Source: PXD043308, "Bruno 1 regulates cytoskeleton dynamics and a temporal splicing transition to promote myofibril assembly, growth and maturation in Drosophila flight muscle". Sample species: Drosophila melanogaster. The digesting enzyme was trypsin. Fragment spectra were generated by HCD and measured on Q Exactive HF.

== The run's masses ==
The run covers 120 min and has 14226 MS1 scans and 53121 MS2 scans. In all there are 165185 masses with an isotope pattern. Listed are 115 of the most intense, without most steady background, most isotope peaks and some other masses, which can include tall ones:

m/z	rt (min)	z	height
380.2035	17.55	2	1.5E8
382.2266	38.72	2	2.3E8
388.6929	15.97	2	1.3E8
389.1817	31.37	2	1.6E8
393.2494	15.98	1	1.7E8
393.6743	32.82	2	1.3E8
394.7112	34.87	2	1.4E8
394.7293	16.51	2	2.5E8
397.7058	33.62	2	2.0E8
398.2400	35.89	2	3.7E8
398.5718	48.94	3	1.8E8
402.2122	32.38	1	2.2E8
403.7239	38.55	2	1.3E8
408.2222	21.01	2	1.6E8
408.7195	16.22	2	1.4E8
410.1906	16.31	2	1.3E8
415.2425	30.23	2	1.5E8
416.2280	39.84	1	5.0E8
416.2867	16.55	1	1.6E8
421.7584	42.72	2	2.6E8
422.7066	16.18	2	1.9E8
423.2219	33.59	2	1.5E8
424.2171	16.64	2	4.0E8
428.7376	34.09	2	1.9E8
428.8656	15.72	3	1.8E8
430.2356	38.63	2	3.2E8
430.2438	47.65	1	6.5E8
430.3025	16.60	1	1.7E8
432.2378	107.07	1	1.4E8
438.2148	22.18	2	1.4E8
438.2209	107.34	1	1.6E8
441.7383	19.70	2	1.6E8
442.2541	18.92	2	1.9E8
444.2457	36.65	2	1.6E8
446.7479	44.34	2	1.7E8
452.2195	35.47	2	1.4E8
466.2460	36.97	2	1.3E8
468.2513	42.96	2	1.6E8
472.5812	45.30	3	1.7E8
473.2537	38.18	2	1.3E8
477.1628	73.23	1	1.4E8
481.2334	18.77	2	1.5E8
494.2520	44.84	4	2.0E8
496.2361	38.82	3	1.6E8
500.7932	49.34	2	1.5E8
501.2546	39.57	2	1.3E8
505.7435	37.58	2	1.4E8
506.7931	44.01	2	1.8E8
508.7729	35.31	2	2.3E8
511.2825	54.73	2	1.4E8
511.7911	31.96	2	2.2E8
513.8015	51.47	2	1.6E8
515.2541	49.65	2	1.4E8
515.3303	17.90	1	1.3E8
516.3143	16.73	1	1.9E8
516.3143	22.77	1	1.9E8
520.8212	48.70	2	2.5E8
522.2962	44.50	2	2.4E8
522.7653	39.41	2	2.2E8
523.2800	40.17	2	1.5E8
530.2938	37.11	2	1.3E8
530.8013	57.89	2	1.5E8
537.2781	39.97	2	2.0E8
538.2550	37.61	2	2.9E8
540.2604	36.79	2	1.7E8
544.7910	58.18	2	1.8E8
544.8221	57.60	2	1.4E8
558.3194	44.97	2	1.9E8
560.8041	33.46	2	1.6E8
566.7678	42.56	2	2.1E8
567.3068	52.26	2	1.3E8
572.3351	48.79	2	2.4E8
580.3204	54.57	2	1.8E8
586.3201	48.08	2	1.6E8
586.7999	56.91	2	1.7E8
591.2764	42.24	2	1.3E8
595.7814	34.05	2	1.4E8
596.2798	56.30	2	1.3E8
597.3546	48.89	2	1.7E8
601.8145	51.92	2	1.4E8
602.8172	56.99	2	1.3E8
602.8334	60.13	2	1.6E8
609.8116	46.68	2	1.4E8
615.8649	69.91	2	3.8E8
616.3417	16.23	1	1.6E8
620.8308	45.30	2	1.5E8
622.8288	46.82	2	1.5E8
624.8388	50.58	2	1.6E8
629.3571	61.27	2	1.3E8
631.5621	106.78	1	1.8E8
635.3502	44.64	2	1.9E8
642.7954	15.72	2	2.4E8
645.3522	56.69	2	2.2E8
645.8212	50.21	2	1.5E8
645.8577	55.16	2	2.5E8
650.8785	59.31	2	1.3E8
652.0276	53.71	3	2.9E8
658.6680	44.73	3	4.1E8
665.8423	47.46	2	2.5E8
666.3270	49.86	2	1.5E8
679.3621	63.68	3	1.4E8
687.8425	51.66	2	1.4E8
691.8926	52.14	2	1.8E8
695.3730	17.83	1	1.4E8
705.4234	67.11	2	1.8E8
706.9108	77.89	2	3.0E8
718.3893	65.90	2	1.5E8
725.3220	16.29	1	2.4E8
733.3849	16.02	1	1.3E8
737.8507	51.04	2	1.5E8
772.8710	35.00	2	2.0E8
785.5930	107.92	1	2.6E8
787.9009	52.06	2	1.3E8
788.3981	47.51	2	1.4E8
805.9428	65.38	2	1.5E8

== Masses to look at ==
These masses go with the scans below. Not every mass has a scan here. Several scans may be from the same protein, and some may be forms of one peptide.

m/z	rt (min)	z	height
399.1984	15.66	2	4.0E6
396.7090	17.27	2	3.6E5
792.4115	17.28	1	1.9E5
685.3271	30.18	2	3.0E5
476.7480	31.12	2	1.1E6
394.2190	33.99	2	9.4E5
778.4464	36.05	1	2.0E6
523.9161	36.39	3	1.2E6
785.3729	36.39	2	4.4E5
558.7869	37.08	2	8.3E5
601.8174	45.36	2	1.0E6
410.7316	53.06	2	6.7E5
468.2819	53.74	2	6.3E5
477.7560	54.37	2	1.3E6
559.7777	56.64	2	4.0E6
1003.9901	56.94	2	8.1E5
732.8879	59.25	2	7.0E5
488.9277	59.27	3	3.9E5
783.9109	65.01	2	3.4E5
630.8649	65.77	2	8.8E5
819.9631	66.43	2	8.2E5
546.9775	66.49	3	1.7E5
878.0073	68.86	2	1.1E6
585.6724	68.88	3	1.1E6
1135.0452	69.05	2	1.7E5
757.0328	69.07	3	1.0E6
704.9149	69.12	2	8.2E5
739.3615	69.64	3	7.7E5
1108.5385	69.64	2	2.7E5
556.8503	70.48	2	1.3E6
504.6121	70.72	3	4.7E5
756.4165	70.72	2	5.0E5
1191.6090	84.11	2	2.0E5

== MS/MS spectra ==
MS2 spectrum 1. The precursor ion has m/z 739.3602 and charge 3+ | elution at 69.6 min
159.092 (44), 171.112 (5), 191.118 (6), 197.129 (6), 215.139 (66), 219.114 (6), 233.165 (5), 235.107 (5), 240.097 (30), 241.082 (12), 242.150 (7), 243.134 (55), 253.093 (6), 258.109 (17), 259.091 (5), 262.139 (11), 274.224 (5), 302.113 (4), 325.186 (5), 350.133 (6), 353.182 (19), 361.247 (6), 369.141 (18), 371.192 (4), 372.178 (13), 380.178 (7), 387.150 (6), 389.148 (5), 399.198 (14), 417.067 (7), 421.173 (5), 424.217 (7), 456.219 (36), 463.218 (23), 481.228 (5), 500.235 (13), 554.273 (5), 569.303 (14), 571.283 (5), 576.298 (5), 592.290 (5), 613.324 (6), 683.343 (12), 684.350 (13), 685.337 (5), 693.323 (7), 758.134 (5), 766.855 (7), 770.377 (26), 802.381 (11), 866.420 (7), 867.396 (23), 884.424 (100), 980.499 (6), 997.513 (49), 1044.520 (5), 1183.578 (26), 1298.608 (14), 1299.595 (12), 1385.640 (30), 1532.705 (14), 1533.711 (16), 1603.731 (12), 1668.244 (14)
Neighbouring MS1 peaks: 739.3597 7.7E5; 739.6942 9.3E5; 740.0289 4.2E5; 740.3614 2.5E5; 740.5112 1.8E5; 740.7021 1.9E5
Fragment matches: 262.139 (y2), 399.198 (y3), 456.219 (y4), 569.303 (y5), 683.343 (y6), 770.377 (y7), 884.424 (y8), 997.513 (y9), 1183.578 (y10), 592.290 (y10++), 1298.608 (y11), 1385.640 (y12), 693.323 (y12++), 1532.705 (y13), 766.855 (y13++), 1603.731 (y14), 802.381 (y14++), 243.134 (b2), 372.178 (b3), 500.235 (b4), 613.324 (b5), 684.350 (b6), 1533.711 (b13), 866.420 (y8-H2O), 867.396 (y8-NH3), 215.139 (a2), 171.112 (internal LG), 191.118 (internal AF-CO), 219.114 (internal AF), 235.107 (internal FS), 240.097 (internal EQ-H2O), 241.082 (internal EE-H2O), 242.150 (internal QL), 253.093 (internal HD), 258.109 (internal EQ), 259.091 (internal EE), 302.113 (internal DW), 350.133 (internal FSD), 353.182 (internal EQL-H2O), 369.141 (internal EEQ-H2O), 371.192 (internal EQL), 387.150 (internal EEQ), 389.148 (internal SDW), 421.173 (internal AFSD), 159.092 (imm. W)
Leading candidate: LEEQLAFSDWINSNLGHDK (secure, 99%)
Source protein: FI19014p1 (Fim, Q8IQZ7)

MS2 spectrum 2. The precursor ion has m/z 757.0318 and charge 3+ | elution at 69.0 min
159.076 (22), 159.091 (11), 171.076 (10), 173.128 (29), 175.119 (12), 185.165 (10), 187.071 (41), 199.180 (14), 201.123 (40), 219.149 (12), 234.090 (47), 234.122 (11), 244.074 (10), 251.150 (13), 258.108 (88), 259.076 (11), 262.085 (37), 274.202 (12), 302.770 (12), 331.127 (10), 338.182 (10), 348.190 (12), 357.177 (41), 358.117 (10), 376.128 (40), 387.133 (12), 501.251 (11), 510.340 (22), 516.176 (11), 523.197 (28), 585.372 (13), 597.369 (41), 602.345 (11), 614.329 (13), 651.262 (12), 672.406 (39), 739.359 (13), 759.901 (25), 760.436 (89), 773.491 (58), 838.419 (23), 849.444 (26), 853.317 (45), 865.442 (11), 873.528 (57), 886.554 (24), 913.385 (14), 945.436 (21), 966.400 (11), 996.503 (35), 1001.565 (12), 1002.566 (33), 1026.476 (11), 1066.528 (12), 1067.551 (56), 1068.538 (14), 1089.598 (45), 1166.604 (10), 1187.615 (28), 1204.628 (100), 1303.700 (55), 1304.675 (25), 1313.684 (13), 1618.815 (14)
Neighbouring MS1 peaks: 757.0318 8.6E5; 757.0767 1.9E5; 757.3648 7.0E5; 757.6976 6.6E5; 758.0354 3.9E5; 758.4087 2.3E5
Fragment matches: 510.340 (y4), 597.369 (y5), 760.436 (y6), 873.528 (y7), 1002.566 (y8), 1089.598 (y9), 1204.628 (y10), 1303.700 (y11), 1618.815 (y14), 262.085 (b2), 376.128 (b3), 523.197 (b4), 651.262 (b5), 853.317 (b7), 966.400 (b8), 1187.615 (y10-NH3), 865.442 (y15-NH3++), 244.074 (b2-H2O), 358.117 (b3-H2O), 234.090 (a2), 251.150 (internal HL), 331.127 (internal QSD), 338.182 (internal SHL)
Leading candidate: C[+57.0215]TNFQSDIVDSEIYSHLLK (secure, 99%)
Source protein: FI19014p1 (Fim, Q8IQZ7)
Probable co-eluting peptide: DAAVIGKPDEEAGELPLAFVVK, charge 3, m/z 756.74; its peaks: 187.071 (b2), 258.108 (b3), 357.177 (b4), 773.491 (y7), 996.503 (b10)

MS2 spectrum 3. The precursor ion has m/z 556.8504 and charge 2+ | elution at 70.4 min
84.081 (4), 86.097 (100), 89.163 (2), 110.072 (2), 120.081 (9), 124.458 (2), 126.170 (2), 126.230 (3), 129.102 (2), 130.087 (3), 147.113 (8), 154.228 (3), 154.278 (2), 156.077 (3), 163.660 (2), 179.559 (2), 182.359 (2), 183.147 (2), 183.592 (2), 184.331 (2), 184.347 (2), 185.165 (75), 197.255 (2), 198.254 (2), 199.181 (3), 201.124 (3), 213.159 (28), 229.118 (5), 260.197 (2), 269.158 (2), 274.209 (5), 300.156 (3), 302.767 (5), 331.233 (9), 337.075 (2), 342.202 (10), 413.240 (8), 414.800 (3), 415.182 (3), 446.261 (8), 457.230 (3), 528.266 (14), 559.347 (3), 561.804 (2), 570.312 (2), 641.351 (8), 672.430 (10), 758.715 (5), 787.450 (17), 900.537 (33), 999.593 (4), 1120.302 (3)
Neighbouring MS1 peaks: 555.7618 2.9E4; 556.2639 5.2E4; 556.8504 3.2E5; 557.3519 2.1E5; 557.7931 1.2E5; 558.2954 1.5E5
Fragment matches: 147.113 (y1), 260.197 (y2), 331.233 (y3), 446.261 (y4), 559.347 (y5), 672.430 (y6), 787.450 (y7), 900.537 (y8), 213.159 (b2), 129.102 (y1-H2O), 130.087 (y1-NH3), 185.165 (a2), 201.124 (internal ID-CO), 229.118 (internal ID), 300.156 (internal IDA), 342.202 (internal IDL), 413.240 (internal LIDA), 457.230 (internal DLID), 84.081 (imm. K-NH3), 86.097 (imm. L/I)
Leading candidate: IVIDLIDAIK (secure, 99%)
Source protein: FI19014p1 (Fim, Q8IQZ7)

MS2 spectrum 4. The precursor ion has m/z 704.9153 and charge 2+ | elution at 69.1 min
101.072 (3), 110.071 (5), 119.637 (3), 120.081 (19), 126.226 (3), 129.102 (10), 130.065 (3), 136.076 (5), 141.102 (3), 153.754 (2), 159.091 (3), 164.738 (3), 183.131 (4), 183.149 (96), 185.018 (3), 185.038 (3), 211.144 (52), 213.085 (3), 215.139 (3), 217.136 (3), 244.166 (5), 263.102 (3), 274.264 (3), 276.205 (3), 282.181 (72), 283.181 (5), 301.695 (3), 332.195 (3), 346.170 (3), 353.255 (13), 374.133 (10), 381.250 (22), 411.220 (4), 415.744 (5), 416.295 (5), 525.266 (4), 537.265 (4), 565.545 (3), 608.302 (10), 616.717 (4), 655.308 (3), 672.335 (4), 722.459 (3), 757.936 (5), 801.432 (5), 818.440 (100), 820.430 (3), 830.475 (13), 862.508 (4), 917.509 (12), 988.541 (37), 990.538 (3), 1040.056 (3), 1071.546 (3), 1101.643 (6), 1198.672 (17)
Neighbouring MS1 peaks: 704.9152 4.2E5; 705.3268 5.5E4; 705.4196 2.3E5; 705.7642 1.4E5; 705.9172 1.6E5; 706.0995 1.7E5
Fragment matches: 537.265 (y4), 608.302 (y5), 818.440 (y7), 917.509 (y8), 988.541 (y9), 1101.643 (y10), 1198.672 (y11), 211.144 (b2), 129.102 (y1-H2O), 183.149 (a2), 282.181 (internal PIA), 381.250 (internal PIAV), 411.220 (internal PLAE), 525.266 (internal PLAEN), 672.335 (internal PLAENF), 120.081 (imm. F)
Leading candidate: PLPIAVPLAENFK (secure, 99%)
Source protein: ALG-2 interacting protein X (ALiX, Q9VB05)

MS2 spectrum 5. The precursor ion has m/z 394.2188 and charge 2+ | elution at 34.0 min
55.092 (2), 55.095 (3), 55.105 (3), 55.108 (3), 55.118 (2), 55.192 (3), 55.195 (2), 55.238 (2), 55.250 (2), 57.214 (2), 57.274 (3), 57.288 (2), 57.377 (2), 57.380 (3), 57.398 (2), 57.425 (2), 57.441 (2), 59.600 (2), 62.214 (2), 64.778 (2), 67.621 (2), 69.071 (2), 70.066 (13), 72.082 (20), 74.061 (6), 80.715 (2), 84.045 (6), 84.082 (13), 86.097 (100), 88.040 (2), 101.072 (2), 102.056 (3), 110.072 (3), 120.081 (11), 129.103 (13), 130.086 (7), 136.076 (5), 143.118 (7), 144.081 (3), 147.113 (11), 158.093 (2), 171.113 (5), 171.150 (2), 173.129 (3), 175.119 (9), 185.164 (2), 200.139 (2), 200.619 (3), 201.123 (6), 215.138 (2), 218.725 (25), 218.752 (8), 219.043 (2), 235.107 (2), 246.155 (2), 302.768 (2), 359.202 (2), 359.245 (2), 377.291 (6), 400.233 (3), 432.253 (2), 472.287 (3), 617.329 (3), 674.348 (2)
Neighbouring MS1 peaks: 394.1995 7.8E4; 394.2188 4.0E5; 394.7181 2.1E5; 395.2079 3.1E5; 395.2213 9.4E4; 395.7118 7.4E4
Fragment matches: 175.119 (y1), 246.155 (y2), 359.245 (y3), 617.329 (y5), 674.348 (y6), 171.113 (b2), 158.093 (y1-NH3), 143.118 (a2), 84.045 (imm. E-H2O), 86.097 (imm. L/I), 102.056 (imm. E)
Leading candidate: IGEEIAR (probable, 95%)
Source protein: ALG-2 interacting protein X (ALiX, Q9VB05)

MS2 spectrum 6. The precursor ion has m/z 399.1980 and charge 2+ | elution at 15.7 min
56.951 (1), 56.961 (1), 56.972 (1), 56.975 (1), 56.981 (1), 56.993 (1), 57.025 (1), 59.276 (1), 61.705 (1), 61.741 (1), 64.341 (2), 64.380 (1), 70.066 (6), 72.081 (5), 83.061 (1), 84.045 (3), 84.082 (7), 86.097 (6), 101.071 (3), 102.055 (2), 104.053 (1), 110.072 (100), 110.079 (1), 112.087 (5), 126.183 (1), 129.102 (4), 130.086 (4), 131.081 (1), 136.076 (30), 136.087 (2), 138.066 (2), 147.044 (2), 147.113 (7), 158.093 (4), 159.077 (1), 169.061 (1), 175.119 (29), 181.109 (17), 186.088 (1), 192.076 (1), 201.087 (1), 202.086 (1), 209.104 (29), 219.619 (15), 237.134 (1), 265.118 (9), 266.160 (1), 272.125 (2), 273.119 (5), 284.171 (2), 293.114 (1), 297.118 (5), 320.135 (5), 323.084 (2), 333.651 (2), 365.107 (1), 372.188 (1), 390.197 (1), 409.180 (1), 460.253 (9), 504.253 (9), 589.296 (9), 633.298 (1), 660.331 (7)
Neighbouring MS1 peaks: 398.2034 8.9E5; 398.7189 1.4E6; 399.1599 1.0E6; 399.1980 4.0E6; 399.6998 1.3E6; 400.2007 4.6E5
Fragment matches: 175.119 (y1), 460.253 (y4), 589.296 (y5), 660.331 (y6), 209.104 (b2), 409.180 (b4), 158.093 (y1-NH3), 273.119 (y2-NH3), 372.188 (y3-NH3), 320.135 (b3-H2O), 181.109 (a2), 390.197 (precursor-H2O++), 201.087 (internal AE), 272.125 (internal AEA), 72.081 (imm. V), 84.045 (imm. E-H2O), 102.055 (imm. E), 110.072 (imm. H), 112.087 (imm. R-NH3)
Leading candidate: HAEAVDR (secure, 99%)
Source protein: SD22712p (CG5377, Q8MRU8)

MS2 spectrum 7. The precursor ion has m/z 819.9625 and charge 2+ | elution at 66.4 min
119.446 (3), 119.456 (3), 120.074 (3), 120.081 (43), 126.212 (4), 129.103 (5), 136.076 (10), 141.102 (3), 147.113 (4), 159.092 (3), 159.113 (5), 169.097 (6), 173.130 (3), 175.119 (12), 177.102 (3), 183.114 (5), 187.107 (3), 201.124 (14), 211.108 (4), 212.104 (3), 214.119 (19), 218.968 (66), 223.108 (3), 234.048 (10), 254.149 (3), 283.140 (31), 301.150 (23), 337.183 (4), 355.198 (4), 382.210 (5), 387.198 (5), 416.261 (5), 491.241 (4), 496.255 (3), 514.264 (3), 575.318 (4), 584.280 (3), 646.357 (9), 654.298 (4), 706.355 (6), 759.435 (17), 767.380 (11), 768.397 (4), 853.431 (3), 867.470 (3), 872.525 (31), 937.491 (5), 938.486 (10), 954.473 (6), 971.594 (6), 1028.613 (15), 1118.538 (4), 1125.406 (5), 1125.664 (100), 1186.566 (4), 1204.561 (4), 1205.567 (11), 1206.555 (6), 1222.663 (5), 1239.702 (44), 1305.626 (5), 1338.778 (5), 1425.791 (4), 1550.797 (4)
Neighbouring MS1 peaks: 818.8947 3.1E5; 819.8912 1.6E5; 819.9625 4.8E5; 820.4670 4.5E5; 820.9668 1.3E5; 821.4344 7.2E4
Fragment matches: 175.119 (y1), 416.261 (y3), 646.357 (y5), 759.435 (y6), 872.525 (y7), 971.594 (y8), 1028.613 (y9), 1125.664 (y10), 1239.702 (y11), 1338.778 (y12), 1425.791 (y13), 214.119 (b2), 301.150 (b3), 514.264 (b5), 1222.663 (y11-NH3), 283.140 (b3-H2O), 382.210 (b4-H2O), 496.255 (b5-H2O), 159.113 (internal SV-CO), 169.097 (internal SV-H2O), 187.107 (internal SV), 212.104 (internal NP), 254.149 (internal PGV)
Leading candidate: VNSVNPGVIITELQR (secure, 99%)
Source protein: RE01652p (Dmel\CG12171, Q9VNF3)

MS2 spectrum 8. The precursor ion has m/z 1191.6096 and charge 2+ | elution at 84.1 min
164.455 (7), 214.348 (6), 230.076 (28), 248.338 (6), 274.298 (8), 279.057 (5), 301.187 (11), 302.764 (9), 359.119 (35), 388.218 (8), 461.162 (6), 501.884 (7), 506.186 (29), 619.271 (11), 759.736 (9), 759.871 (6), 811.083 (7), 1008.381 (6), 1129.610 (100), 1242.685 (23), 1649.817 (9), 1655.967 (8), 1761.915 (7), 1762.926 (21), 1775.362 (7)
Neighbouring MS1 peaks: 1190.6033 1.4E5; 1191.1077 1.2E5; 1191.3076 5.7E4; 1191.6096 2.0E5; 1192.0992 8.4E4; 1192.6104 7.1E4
Fragment matches: 301.187 (y3), 388.218 (y4), 1129.610 (y11), 1242.685 (y12), 1761.915 (y16), 230.076 (b2), 359.119 (b3), 506.186 (b4), 619.271 (b5), 1008.381 (b8-NH3), 1762.926 (y16 isotope)
Leading candidate: DNEFIYNEIIPELSTLTSPGK as its M+2 isotope (probable, 90%)
Source protein: ALG-2 interacting protein X (ALiX, Q9VB05)

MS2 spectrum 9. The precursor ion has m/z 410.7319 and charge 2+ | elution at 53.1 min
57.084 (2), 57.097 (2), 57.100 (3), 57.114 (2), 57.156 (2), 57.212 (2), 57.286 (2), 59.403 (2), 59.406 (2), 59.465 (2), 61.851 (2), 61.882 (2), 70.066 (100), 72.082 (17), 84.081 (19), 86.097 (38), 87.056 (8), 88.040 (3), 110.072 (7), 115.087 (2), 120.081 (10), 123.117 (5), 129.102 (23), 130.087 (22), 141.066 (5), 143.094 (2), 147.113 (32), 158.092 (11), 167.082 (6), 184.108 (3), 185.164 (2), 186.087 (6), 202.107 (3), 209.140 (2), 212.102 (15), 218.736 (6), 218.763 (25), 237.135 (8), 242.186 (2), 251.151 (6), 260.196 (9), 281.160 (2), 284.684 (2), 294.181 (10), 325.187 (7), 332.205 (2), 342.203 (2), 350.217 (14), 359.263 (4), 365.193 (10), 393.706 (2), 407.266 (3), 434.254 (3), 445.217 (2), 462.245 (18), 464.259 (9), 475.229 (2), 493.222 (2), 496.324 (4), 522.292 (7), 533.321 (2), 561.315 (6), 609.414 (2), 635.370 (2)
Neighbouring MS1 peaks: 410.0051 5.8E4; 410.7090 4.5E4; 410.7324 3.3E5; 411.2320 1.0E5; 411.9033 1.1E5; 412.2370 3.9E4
Fragment matches: 147.113 (y1), 294.181 (y2), 407.266 (y3), 522.292 (y4), 635.370 (y5), 186.087 (b2), 129.102 (y1-H2O), 130.087 (y1-NH3), 281.160 (b3-H2O), 87.056 (a1), 158.092 (a2), 342.203 (internal IDL), 84.081 (imm. K-NH3), 86.097 (imm. L/I), 88.040 (imm. D), 120.081 (imm. F)
Leading candidate: NAIDLFK (secure, 98%)
Source protein: ALG-2 interacting protein X (ALiX, Q9VB05)

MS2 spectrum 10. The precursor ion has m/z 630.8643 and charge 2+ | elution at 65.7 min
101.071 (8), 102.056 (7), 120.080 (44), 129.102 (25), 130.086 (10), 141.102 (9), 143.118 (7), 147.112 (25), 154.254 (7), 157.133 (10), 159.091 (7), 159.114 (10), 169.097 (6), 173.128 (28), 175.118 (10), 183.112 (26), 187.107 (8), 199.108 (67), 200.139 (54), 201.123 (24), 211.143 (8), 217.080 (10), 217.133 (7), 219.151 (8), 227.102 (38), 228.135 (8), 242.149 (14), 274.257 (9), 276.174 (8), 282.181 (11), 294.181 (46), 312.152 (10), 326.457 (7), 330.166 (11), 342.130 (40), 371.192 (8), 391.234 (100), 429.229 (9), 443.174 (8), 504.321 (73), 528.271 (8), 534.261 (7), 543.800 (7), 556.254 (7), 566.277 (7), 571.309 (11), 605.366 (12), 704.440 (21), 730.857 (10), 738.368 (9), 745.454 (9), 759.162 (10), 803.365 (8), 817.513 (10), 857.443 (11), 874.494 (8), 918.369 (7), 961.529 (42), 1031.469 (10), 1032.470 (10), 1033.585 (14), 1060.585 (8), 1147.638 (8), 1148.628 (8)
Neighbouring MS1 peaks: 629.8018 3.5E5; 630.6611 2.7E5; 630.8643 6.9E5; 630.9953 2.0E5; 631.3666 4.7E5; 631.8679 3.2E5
Fragment matches: 147.112 (y1), 294.181 (y2), 391.234 (y3), 504.321 (y4), 745.454 (y6), 874.494 (y7), 961.529 (y8), 1060.585 (y9), 1147.638 (y10), 201.123 (b2), 129.102 (y1-H2O), 130.086 (y1-NH3), 183.112 (b2-H2O), 282.181 (b3-H2O), 173.128 (a2), 159.114 (internal SV-CO), 169.097 (internal SV-H2O), 187.107 (internal SV), 211.143 (internal IP), 217.080 (internal SE), 242.149 (internal LQ), 312.152 (internal SEL-H2O), 330.166 (internal SEL), 371.192 (internal ELQ), 101.071 (imm. Q), 102.056 (imm. E), 120.080 (imm. F)
Leading candidate: ISVSELQIPFK (secure, 99%)
Source protein: ALG-2 interacting protein X (ALiX, Q9VB05)

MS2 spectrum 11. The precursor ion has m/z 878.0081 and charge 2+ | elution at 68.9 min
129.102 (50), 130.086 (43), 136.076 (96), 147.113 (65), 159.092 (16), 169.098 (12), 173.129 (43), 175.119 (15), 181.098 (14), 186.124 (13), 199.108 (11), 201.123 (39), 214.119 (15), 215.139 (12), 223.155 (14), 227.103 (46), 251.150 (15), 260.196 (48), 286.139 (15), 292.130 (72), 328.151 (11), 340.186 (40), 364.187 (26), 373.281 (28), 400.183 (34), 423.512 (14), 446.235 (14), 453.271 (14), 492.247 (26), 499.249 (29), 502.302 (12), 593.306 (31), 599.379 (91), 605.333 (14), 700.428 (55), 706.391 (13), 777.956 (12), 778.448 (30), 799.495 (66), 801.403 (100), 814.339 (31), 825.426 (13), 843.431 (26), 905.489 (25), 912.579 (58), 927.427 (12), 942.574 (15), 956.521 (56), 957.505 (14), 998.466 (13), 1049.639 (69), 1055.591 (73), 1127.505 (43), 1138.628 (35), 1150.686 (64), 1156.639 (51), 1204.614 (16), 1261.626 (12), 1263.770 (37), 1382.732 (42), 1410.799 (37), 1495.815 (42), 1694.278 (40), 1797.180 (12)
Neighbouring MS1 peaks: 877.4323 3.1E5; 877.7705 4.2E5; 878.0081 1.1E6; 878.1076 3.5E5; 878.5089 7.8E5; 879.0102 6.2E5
Fragment matches: 147.113 (y1), 260.196 (y2), 373.281 (y3), 599.379 (y5), 700.428 (y6), 799.495 (y7), 912.579 (y8), 1049.639 (y9), 1150.686 (y10), 1263.770 (y11), 777.956 (y13++), 201.123 (b2), 364.187 (b3), 492.247 (b4), 605.333 (b5), 843.431 (b7), 956.521 (b8), 1055.591 (b9), 1156.639 (b10), 1382.732 (b12), 1495.815 (b13), 129.102 (y1-H2O), 130.086 (y1-NH3), 825.426 (b7-H2O), 1138.628 (b10-H2O), 173.129 (a2), 181.098 (internal TP-H2O), 199.108 (internal TP), 215.139 (internal LT), 223.155 (internal HL-CO), 227.103 (internal PE), 251.150 (internal HL), 292.130 (internal YQ), 328.151 (internal TPE), 340.186 (internal PEL), 453.271 (internal PELI), 136.076 (imm. Y)
Leading candidate: SLYQLTHLVTPELIK (secure, 99%)
Source protein: RE01652p (Dmel\CG12171, Q9VNF3)

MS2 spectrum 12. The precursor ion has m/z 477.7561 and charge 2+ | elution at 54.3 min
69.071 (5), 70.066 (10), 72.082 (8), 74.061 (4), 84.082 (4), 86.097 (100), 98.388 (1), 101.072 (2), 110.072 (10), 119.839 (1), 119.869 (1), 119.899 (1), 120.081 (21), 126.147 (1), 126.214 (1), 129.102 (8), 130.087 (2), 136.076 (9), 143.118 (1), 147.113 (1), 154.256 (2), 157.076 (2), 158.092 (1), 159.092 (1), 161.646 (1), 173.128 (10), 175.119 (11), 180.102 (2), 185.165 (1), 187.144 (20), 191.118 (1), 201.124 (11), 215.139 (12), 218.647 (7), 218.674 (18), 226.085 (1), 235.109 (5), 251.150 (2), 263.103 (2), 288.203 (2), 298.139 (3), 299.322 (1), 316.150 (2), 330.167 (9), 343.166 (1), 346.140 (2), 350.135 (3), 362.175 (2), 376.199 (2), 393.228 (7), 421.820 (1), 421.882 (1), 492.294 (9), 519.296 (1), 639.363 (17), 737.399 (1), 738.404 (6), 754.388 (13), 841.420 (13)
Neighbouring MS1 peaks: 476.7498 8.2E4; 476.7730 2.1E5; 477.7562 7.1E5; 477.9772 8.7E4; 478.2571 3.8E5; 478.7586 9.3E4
Fragment matches: 175.119 (y1), 393.228 (y3), 492.294 (y4), 639.363 (y5), 754.388 (y6), 841.420 (y7), 201.124 (b2), 316.150 (b3), 158.092 (y1-NH3), 376.199 (y3-NH3), 298.139 (b3-H2O), 173.128 (a2), 235.109 (internal DF-CO), 263.103 (internal DF), 350.135 (internal SDF), 72.082 (imm. V), 86.097 (imm. L/I), 120.081 (imm. F)
Leading candidate: ISDFVFAR (secure, 99%)
Source protein: ALG-2 interacting protein X (ALiX, Q9VB05)

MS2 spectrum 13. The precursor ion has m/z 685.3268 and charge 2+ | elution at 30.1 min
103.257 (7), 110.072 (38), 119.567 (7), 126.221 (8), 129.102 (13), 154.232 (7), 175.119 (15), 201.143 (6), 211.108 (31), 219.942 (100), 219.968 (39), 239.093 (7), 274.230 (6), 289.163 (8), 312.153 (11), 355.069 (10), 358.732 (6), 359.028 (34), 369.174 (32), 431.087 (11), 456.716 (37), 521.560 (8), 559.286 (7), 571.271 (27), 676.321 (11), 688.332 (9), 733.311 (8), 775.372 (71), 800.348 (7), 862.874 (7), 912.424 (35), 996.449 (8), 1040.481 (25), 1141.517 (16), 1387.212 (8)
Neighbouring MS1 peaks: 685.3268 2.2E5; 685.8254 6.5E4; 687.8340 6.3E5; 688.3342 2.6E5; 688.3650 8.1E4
Fragment matches: 175.119 (y1), 559.286 (y5), 688.332 (y6), 775.372 (y7), 912.424 (y8), 456.716 (y8++), 1040.481 (y10), 1141.517 (y11), 571.271 (y11++), 996.449 (b10), 211.108 (b2-H2O), 312.153 (b3-H2O), 369.174 (b4-H2O), 676.321 (precursor-H2O++), 110.072 (imm. H)
Leading candidate: [+42.0106]-SVTGAHSENAAQR (secure, 99%)
Source protein: GH08173p (AC, Q0E8E1)

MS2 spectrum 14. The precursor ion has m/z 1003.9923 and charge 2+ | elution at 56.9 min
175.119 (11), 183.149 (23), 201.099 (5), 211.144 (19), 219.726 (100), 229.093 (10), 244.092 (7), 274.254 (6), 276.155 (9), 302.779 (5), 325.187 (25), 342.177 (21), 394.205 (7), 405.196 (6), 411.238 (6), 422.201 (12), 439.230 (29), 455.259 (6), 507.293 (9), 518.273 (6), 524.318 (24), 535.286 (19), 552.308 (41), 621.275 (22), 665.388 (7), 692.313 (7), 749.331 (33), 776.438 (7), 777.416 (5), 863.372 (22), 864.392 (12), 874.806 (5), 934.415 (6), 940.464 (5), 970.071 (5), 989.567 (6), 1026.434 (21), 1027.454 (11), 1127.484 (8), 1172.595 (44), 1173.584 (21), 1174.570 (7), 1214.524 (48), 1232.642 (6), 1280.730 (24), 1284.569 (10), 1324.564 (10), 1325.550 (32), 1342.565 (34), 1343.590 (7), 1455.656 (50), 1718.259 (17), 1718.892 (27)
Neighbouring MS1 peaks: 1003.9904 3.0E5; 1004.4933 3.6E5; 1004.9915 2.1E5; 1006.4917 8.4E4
Fragment matches: 276.155 (y2), 405.196 (y3), 621.275 (y5), 692.313 (y6), 749.331 (y7), 863.372 (y8), 1026.434 (y9), 1127.484 (y10), 1214.524 (y11), 1342.565 (y12), 1455.656 (y13), 211.144 (b2), 325.187 (b3), 439.230 (b4), 552.308 (b5), 665.388 (b6), 1324.564 (y12-H2O), 1325.550 (y12-NH3), 422.201 (b4-NH3), 535.286 (b5-NH3), 776.438 (b7-NH3), 183.149 (a2), 411.238 (a4), 524.318 (a5), 201.099 (internal NN-CO), 229.093 (internal NN), 342.177 (internal LNN), 455.259 (internal LNNL)
Leading candidate: PLNNLIQSTYNGASEEEK (secure, 99%)
Source protein: ALG-2 interacting protein X (ALiX, Q9VB05)

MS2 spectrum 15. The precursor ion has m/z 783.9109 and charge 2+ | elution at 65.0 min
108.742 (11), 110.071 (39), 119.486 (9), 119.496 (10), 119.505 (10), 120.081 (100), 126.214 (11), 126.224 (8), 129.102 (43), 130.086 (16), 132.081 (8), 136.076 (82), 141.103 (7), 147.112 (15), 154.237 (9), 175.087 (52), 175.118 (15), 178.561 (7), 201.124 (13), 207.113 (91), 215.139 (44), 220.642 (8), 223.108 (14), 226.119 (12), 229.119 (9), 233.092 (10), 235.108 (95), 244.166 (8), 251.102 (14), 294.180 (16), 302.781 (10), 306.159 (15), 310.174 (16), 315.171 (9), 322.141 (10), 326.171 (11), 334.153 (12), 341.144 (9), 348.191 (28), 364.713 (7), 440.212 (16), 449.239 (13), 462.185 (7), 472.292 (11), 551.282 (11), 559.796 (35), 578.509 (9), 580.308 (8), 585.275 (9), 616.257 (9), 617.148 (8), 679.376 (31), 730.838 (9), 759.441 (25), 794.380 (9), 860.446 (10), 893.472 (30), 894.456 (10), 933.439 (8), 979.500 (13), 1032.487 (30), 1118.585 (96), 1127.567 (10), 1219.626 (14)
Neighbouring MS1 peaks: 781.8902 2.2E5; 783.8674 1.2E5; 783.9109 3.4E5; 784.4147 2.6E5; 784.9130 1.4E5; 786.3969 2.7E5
Fragment matches: 147.112 (y1), 310.174 (y2), 580.308 (y5), 679.376 (y6), 893.472 (y8), 1118.585 (y10), 559.796 (y10++), 1219.626 (y11), 235.108 (b2), 348.191 (b3), 449.239 (b4), 129.102 (y1-H2O), 130.086 (y1-NH3), 551.282 (y10-NH3++), 207.113 (a2), 215.139 (internal LT), 226.119 (internal PQ), 341.144 (internal PQD), 440.212 (internal PQDV), 120.081 (imm. F), 136.076 (imm. Y)
Leading candidate: SFLTPQDVVNGVYK (secure, 99%)
Source protein: FI19014p1 (Fim, Q8IQZ7)

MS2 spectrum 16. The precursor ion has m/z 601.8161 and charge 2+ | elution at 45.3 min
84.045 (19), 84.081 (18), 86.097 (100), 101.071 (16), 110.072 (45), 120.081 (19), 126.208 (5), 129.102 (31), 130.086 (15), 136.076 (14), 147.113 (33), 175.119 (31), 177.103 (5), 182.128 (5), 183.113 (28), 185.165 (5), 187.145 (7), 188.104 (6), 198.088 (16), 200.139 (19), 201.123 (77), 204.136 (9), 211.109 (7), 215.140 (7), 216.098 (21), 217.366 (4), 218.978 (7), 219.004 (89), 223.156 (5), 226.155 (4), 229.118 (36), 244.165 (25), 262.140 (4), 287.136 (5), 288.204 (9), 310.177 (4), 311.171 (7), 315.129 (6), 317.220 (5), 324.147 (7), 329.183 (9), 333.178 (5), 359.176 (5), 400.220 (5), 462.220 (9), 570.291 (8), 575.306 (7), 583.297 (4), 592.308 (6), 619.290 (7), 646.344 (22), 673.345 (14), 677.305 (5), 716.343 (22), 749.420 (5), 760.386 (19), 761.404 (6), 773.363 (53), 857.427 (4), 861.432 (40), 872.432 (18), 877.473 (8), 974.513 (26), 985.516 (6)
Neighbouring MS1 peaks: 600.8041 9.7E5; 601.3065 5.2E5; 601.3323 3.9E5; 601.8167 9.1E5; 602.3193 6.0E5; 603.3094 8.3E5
Fragment matches: 147.113 (y1), 262.140 (y2), 333.178 (y3), 462.220 (y4), 575.306 (y5), 646.344 (y6), 760.386 (y7), 861.432 (y8), 974.513 (y9), 229.118 (b2), 129.102 (y1-H2O), 130.086 (y1-NH3), 211.109 (b2-H2O), 201.123 (a2), 287.136 (internal TNA), 311.171 (internal ITN-H2O), 329.183 (internal ITN), 400.220 (internal ITNA), 84.045 (imm. E-H2O), 84.081 (imm. K-NH3), 86.097 (imm. L/I)
Leading candidate: EVITNAIEADK (secure, 99%)
Source protein: ALG-2 interacting protein X (ALiX, Q9VB05)

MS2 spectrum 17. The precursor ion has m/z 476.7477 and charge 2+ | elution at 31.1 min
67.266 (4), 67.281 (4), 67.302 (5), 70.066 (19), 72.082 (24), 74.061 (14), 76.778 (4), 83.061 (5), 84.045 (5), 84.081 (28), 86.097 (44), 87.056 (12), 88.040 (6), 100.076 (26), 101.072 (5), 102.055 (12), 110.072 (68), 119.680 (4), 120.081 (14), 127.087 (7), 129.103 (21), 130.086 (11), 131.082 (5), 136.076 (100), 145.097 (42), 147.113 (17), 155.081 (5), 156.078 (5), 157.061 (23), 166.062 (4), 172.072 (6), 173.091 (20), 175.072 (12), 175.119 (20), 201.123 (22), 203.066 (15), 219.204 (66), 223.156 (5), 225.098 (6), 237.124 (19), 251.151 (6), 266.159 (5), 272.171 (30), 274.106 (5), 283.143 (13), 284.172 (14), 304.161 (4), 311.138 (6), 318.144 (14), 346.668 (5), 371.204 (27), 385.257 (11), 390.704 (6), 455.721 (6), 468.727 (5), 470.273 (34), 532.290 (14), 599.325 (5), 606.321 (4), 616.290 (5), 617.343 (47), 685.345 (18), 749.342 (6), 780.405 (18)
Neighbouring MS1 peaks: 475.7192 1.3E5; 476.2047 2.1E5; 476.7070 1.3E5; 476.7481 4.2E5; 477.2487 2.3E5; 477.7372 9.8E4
Fragment matches: 147.113 (y1), 284.172 (y2), 371.204 (y3), 470.273 (y4), 617.343 (y5), 780.405 (y6), 390.704 (y6++), 173.091 (b2), 129.103 (y1-H2O), 130.086 (y1-NH3), 266.159 (y2-H2O), 599.325 (y5-H2O), 155.081 (b2-H2O), 318.144 (b3-H2O), 145.097 (a2), 225.098 (internal SH), 283.143 (internal YF-CO), 311.138 (internal YF), 72.082 (imm. V), 74.061 (imm. T), 84.081 (imm. K-NH3), 110.072 (imm. H), 120.081 (imm. F), 136.076 (imm. Y)
Leading candidate: ATYFVSHK (secure, 99%)
Source protein: RE22242p (serp, Q86P23)

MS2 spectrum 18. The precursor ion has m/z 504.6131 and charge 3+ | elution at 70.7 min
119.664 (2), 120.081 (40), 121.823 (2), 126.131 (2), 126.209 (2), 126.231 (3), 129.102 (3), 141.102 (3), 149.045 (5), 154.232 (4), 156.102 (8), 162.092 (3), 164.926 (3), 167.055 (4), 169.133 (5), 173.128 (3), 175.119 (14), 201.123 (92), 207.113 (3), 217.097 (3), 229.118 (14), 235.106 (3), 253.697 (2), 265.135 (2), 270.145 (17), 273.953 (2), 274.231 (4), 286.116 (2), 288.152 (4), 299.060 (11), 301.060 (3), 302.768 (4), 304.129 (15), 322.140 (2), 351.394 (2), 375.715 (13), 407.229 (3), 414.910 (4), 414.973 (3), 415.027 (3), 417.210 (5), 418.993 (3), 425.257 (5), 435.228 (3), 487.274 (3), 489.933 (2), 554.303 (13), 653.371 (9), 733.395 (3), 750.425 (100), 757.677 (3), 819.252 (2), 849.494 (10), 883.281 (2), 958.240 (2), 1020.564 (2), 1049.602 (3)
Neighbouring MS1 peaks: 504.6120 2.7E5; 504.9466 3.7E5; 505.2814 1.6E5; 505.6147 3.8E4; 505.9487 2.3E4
Fragment matches: 175.119 (y1), 425.257 (y3), 554.303 (y4), 653.371 (y5), 750.425 (y6), 375.715 (y6++), 849.494 (y7), 1049.602 (y9), 229.118 (b2), 733.395 (y6-NH3), 201.123 (a2), 207.113 (internal FS-CO), 217.097 (internal FS-H2O), 235.106 (internal FS), 270.145 (internal SSL-H2O), 288.152 (internal SSL), 304.129 (internal FSS-H2O), 322.140 (internal FSS), 120.081 (imm. F)
Leading candidate: DIFSSLVPVELHR (secure, 99%)
Source protein: ALG-2 interacting protein X (ALiX, Q9VB05)

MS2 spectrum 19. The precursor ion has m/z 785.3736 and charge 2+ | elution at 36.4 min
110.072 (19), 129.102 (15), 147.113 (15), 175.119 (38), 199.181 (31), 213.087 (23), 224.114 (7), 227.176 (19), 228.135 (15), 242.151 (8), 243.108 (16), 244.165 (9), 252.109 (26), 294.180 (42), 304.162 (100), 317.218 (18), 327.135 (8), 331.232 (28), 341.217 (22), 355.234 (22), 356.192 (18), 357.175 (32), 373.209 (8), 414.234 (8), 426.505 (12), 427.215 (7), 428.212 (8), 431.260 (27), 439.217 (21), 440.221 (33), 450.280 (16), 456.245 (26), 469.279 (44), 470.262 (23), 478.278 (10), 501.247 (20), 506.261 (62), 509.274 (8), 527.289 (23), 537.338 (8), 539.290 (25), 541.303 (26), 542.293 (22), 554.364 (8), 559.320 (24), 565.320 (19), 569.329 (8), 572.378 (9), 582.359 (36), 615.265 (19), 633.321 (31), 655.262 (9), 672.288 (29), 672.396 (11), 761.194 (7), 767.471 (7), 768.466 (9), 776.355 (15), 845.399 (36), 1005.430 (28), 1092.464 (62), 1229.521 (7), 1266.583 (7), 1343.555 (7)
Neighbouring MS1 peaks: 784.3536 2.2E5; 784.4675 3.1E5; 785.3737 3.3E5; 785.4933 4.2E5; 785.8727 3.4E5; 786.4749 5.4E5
Fragment matches: 175.119 (y1), 304.162 (y2), 633.321 (y5), 845.399 (y7), 1005.430 (y8), 1092.464 (y9), 1229.521 (y10), 615.265 (y10++), 1343.555 (y11), 672.288 (y11++), 227.176 (b2), 341.217 (b3), 478.278 (b4), 1266.583 (b11), 199.181 (a2), 450.280 (a4), 110.072 (imm. H)
Leading candidate: IINHSC[+57.0215]PDTIDER (secure, 99%)
Source protein: FI19014p1 (Fim, Q8IQZ7)

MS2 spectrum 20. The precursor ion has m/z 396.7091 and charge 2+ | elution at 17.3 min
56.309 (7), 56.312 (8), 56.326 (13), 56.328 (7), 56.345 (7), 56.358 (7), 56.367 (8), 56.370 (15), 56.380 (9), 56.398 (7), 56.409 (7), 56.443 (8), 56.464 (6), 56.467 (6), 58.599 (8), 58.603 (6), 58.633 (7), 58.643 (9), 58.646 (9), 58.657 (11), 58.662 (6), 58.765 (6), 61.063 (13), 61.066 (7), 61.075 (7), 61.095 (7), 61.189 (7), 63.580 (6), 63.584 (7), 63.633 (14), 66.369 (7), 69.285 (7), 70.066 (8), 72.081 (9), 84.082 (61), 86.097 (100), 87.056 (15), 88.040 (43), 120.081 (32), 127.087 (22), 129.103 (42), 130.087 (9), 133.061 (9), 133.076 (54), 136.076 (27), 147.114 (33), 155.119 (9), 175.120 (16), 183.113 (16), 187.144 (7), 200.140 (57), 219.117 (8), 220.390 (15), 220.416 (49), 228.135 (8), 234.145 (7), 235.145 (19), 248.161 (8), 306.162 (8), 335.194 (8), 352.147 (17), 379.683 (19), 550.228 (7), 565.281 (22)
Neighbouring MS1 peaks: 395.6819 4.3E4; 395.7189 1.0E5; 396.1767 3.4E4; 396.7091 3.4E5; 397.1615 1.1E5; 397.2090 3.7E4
Fragment matches: 147.114 (y1), 248.161 (y2), 335.194 (y3), 565.281 (y5), 228.135 (b2), 129.103 (y1-H2O), 130.087 (y1-NH3), 87.056 (a1), 200.140 (a2), 84.082 (imm. K-NH3), 86.097 (imm. L/I)
Leading candidate: NLTESTK (probable, 90%)
Source protein: ALG-2 interacting protein X (ALiX, Q9VB05)

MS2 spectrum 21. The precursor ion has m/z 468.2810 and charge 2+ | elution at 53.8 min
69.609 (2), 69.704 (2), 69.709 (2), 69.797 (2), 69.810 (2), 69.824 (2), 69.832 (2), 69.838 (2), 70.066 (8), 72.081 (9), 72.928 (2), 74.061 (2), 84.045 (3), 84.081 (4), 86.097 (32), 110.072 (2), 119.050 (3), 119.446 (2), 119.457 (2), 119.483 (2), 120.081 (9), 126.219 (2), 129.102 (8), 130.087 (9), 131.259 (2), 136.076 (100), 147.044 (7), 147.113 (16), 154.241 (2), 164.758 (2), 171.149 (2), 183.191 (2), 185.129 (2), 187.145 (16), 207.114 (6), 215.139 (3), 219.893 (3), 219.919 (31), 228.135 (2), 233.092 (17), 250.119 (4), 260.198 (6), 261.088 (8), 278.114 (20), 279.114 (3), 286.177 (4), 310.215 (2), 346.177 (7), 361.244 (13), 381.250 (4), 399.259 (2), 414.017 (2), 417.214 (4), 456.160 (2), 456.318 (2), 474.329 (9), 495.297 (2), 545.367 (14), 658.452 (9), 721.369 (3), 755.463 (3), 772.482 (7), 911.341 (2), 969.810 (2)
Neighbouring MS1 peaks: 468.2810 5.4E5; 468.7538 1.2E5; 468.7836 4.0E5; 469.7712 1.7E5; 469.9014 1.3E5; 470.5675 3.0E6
Fragment matches: 147.113 (y1), 260.198 (y2), 361.244 (y3), 474.329 (y4), 545.367 (y5), 658.452 (y6), 278.114 (b2), 129.102 (y1-H2O), 130.087 (y1-NH3), 456.318 (y4-H2O), 755.463 (y7-NH3), 261.088 (b2-NH3), 250.119 (a2), 185.129 (internal LA), 187.145 (internal LT-CO), 215.139 (internal LT), 228.135 (internal NL), 286.177 (internal ALT), 399.259 (internal LALT), 74.061 (imm. T), 84.081 (imm. K-NH3), 86.097 (imm. L/I), 136.076 (imm. Y)
Leading candidate: YNLALTIK (secure, 99%)
Source protein: Probable galactose-1-phosphate uridylyltransferase (Galt, Q9VMA2)

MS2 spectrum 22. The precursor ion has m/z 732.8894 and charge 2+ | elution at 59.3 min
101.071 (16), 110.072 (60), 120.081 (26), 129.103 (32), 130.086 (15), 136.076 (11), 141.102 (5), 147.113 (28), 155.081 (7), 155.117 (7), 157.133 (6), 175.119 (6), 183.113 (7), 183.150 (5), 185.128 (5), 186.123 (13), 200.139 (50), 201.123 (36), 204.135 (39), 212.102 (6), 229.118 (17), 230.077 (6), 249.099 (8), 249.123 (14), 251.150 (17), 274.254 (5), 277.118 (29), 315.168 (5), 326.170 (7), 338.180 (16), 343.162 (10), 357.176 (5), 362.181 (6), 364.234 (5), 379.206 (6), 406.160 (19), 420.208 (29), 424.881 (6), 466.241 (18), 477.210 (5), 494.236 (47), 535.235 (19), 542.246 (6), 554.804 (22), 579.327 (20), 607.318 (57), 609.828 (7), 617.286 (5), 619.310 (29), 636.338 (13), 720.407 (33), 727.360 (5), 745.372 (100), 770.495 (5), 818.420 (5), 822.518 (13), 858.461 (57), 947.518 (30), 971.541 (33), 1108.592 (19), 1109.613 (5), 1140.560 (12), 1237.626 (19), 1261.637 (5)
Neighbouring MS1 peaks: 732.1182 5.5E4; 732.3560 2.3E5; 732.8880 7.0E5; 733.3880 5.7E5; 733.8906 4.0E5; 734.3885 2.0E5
Fragment matches: 147.113 (y1), 204.135 (y2), 420.208 (y4), 535.235 (y5), 745.372 (y7), 858.461 (y8), 971.541 (y9), 1108.592 (y10), 554.804 (y10++), 229.118 (b2), 357.176 (b3), 494.236 (b4), 607.318 (b5), 720.407 (b6), 1261.637 (b11), 129.103 (y1-H2O), 130.086 (y1-NH3), 186.123 (y2-H2O), 315.168 (y3-H2O), 727.360 (y7-H2O), 609.828 (y11-H2O++), 477.210 (b4-NH3), 201.123 (a2), 466.241 (a4), 579.327 (a5), 251.150 (internal HL), 326.170 (internal PID), 364.234 (internal HLL), 379.206 (internal LQH), 542.246 (internal PIDSE), 101.071 (imm. Q), 110.072 (imm. H)
Leading candidate: DLQHLLPIDSEGK (secure, 99%)
Source protein: FI19014p1 (Fim, Q8IQZ7)

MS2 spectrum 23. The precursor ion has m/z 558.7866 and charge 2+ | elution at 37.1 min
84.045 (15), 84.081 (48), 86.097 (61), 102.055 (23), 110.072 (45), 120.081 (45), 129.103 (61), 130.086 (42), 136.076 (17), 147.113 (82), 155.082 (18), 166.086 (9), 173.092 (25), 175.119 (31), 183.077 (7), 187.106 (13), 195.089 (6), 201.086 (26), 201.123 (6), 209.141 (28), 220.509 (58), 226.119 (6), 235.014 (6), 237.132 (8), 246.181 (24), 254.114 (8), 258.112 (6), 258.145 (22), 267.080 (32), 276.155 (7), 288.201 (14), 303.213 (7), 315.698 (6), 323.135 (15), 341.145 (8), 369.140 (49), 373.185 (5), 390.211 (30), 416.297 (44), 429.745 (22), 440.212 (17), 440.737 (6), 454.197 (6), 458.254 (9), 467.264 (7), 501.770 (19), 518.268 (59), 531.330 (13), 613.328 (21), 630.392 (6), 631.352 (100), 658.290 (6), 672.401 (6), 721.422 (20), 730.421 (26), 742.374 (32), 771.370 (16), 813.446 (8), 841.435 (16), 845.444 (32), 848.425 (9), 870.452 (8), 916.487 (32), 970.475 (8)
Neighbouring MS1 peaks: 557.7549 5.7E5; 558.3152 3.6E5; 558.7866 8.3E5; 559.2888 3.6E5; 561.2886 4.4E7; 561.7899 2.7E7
Fragment matches: 175.119 (y1), 390.211 (y3), 518.268 (y4), 631.352 (y5), 730.421 (y6), 845.444 (y7), 916.487 (y8), 201.086 (b2), 373.185 (y3-NH3), 183.077 (b2-H2O), 254.114 (b3-H2O), 369.140 (b4-H2O), 102.055 (a1), 173.092 (a2), 84.045 (imm. E-H2O), 86.097 (imm. L/I)
Leading candidate: EAADVLQTNR (secure, 99%)
Source protein: Nedd8-conjugating enzyme UbcE2M (UbcE2M, Q9VSF3)

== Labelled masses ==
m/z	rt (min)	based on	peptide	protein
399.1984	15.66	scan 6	HAEAVDR	SD22712p (Q8MRU8)
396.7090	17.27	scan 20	NLTESTK	ALiX
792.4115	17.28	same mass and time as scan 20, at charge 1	NLTESTK	ALiX
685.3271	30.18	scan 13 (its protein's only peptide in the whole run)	[+42.0106]-SVTGAHSENAAQR	GH08173p (Q0E8E1) (rests on one peptide)
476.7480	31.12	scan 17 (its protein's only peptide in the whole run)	ATYFVSHK	serp (rests on one peptide)
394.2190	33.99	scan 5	IGEEIAR	ALiX
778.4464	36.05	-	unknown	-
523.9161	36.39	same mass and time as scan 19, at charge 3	IINHSC[+57.0215]PDTIDER	Fim
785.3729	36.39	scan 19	IINHSC[+57.0215]PDTIDER	Fim
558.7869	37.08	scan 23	EAADVLQTNR	UbcE2M
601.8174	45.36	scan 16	EVITNAIEADK	ALiX
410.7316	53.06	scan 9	NAIDLFK	ALiX
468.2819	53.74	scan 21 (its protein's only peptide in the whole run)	YNLALTIK	Galt (rests on one peptide)
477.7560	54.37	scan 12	ISDFVFAR	ALiX
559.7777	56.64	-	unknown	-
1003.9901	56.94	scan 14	PLNNLIQSTYNGASEEEK	ALiX
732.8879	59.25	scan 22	DLQHLLPIDSEGK	Fim
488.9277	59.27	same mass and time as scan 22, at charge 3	DLQHLLPIDSEGK	Fim
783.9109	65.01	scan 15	SFLTPQDVVNGVYK	Fim
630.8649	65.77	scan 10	ISVSELQIPFK	ALiX
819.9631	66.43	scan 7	VNSVNPGVIITELQR	RE01652p (Q9VNF3)
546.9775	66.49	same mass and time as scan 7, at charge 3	VNSVNPGVIITELQR	RE01652p (Q9VNF3)
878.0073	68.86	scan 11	SLYQLTHLVTPELIK	RE01652p (Q9VNF3)
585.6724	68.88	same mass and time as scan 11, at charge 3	SLYQLTHLVTPELIK	RE01652p (Q9VNF3)
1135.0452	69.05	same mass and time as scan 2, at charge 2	C[+57.0215]TNFQSDIVDSEIYSHLLK	Fim
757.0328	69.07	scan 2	C[+57.0215]TNFQSDIVDSEIYSHLLK	Fim
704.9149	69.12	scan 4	PLPIAVPLAENFK	ALiX
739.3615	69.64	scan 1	LEEQLAFSDWINSNLGHDK	Fim
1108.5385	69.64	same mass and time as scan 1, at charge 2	LEEQLAFSDWINSNLGHDK	Fim
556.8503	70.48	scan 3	IVIDLIDAIK	Fim
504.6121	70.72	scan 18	DIFSSLVPVELHR	ALiX
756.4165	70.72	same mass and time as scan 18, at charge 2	DIFSSLVPVELHR	ALiX
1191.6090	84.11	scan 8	DNEFIYNEIIPELSTLTSPGK as its M+2 isotope	ALiX

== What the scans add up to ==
- Scans 1, 2, 3, 15, 19 and 22: 6 peptides of FI19014p1 (Fim, Q8IQZ7). These scans cover residues 126-157, 172-184, 293-311, 348-361 and 549-558 of its 641 residues.
- Scans 4, 5, 8, 9, 10, 12, 14, 16, 18 and 20: 10 peptides of ALG-2 interacting protein X (ALiX, Q9VB05). These scans cover residues 20-37, 83-93, 272-278, 281-287, 309-336, 342-367, 500-510 and 691-698 of its 836 residues.
- Scans 7 and 11: 2 peptides of RE01652p (Dmel\CG12171, Q9VNF3). These scans cover residues 118-132 and 180-194 of its 257 residues.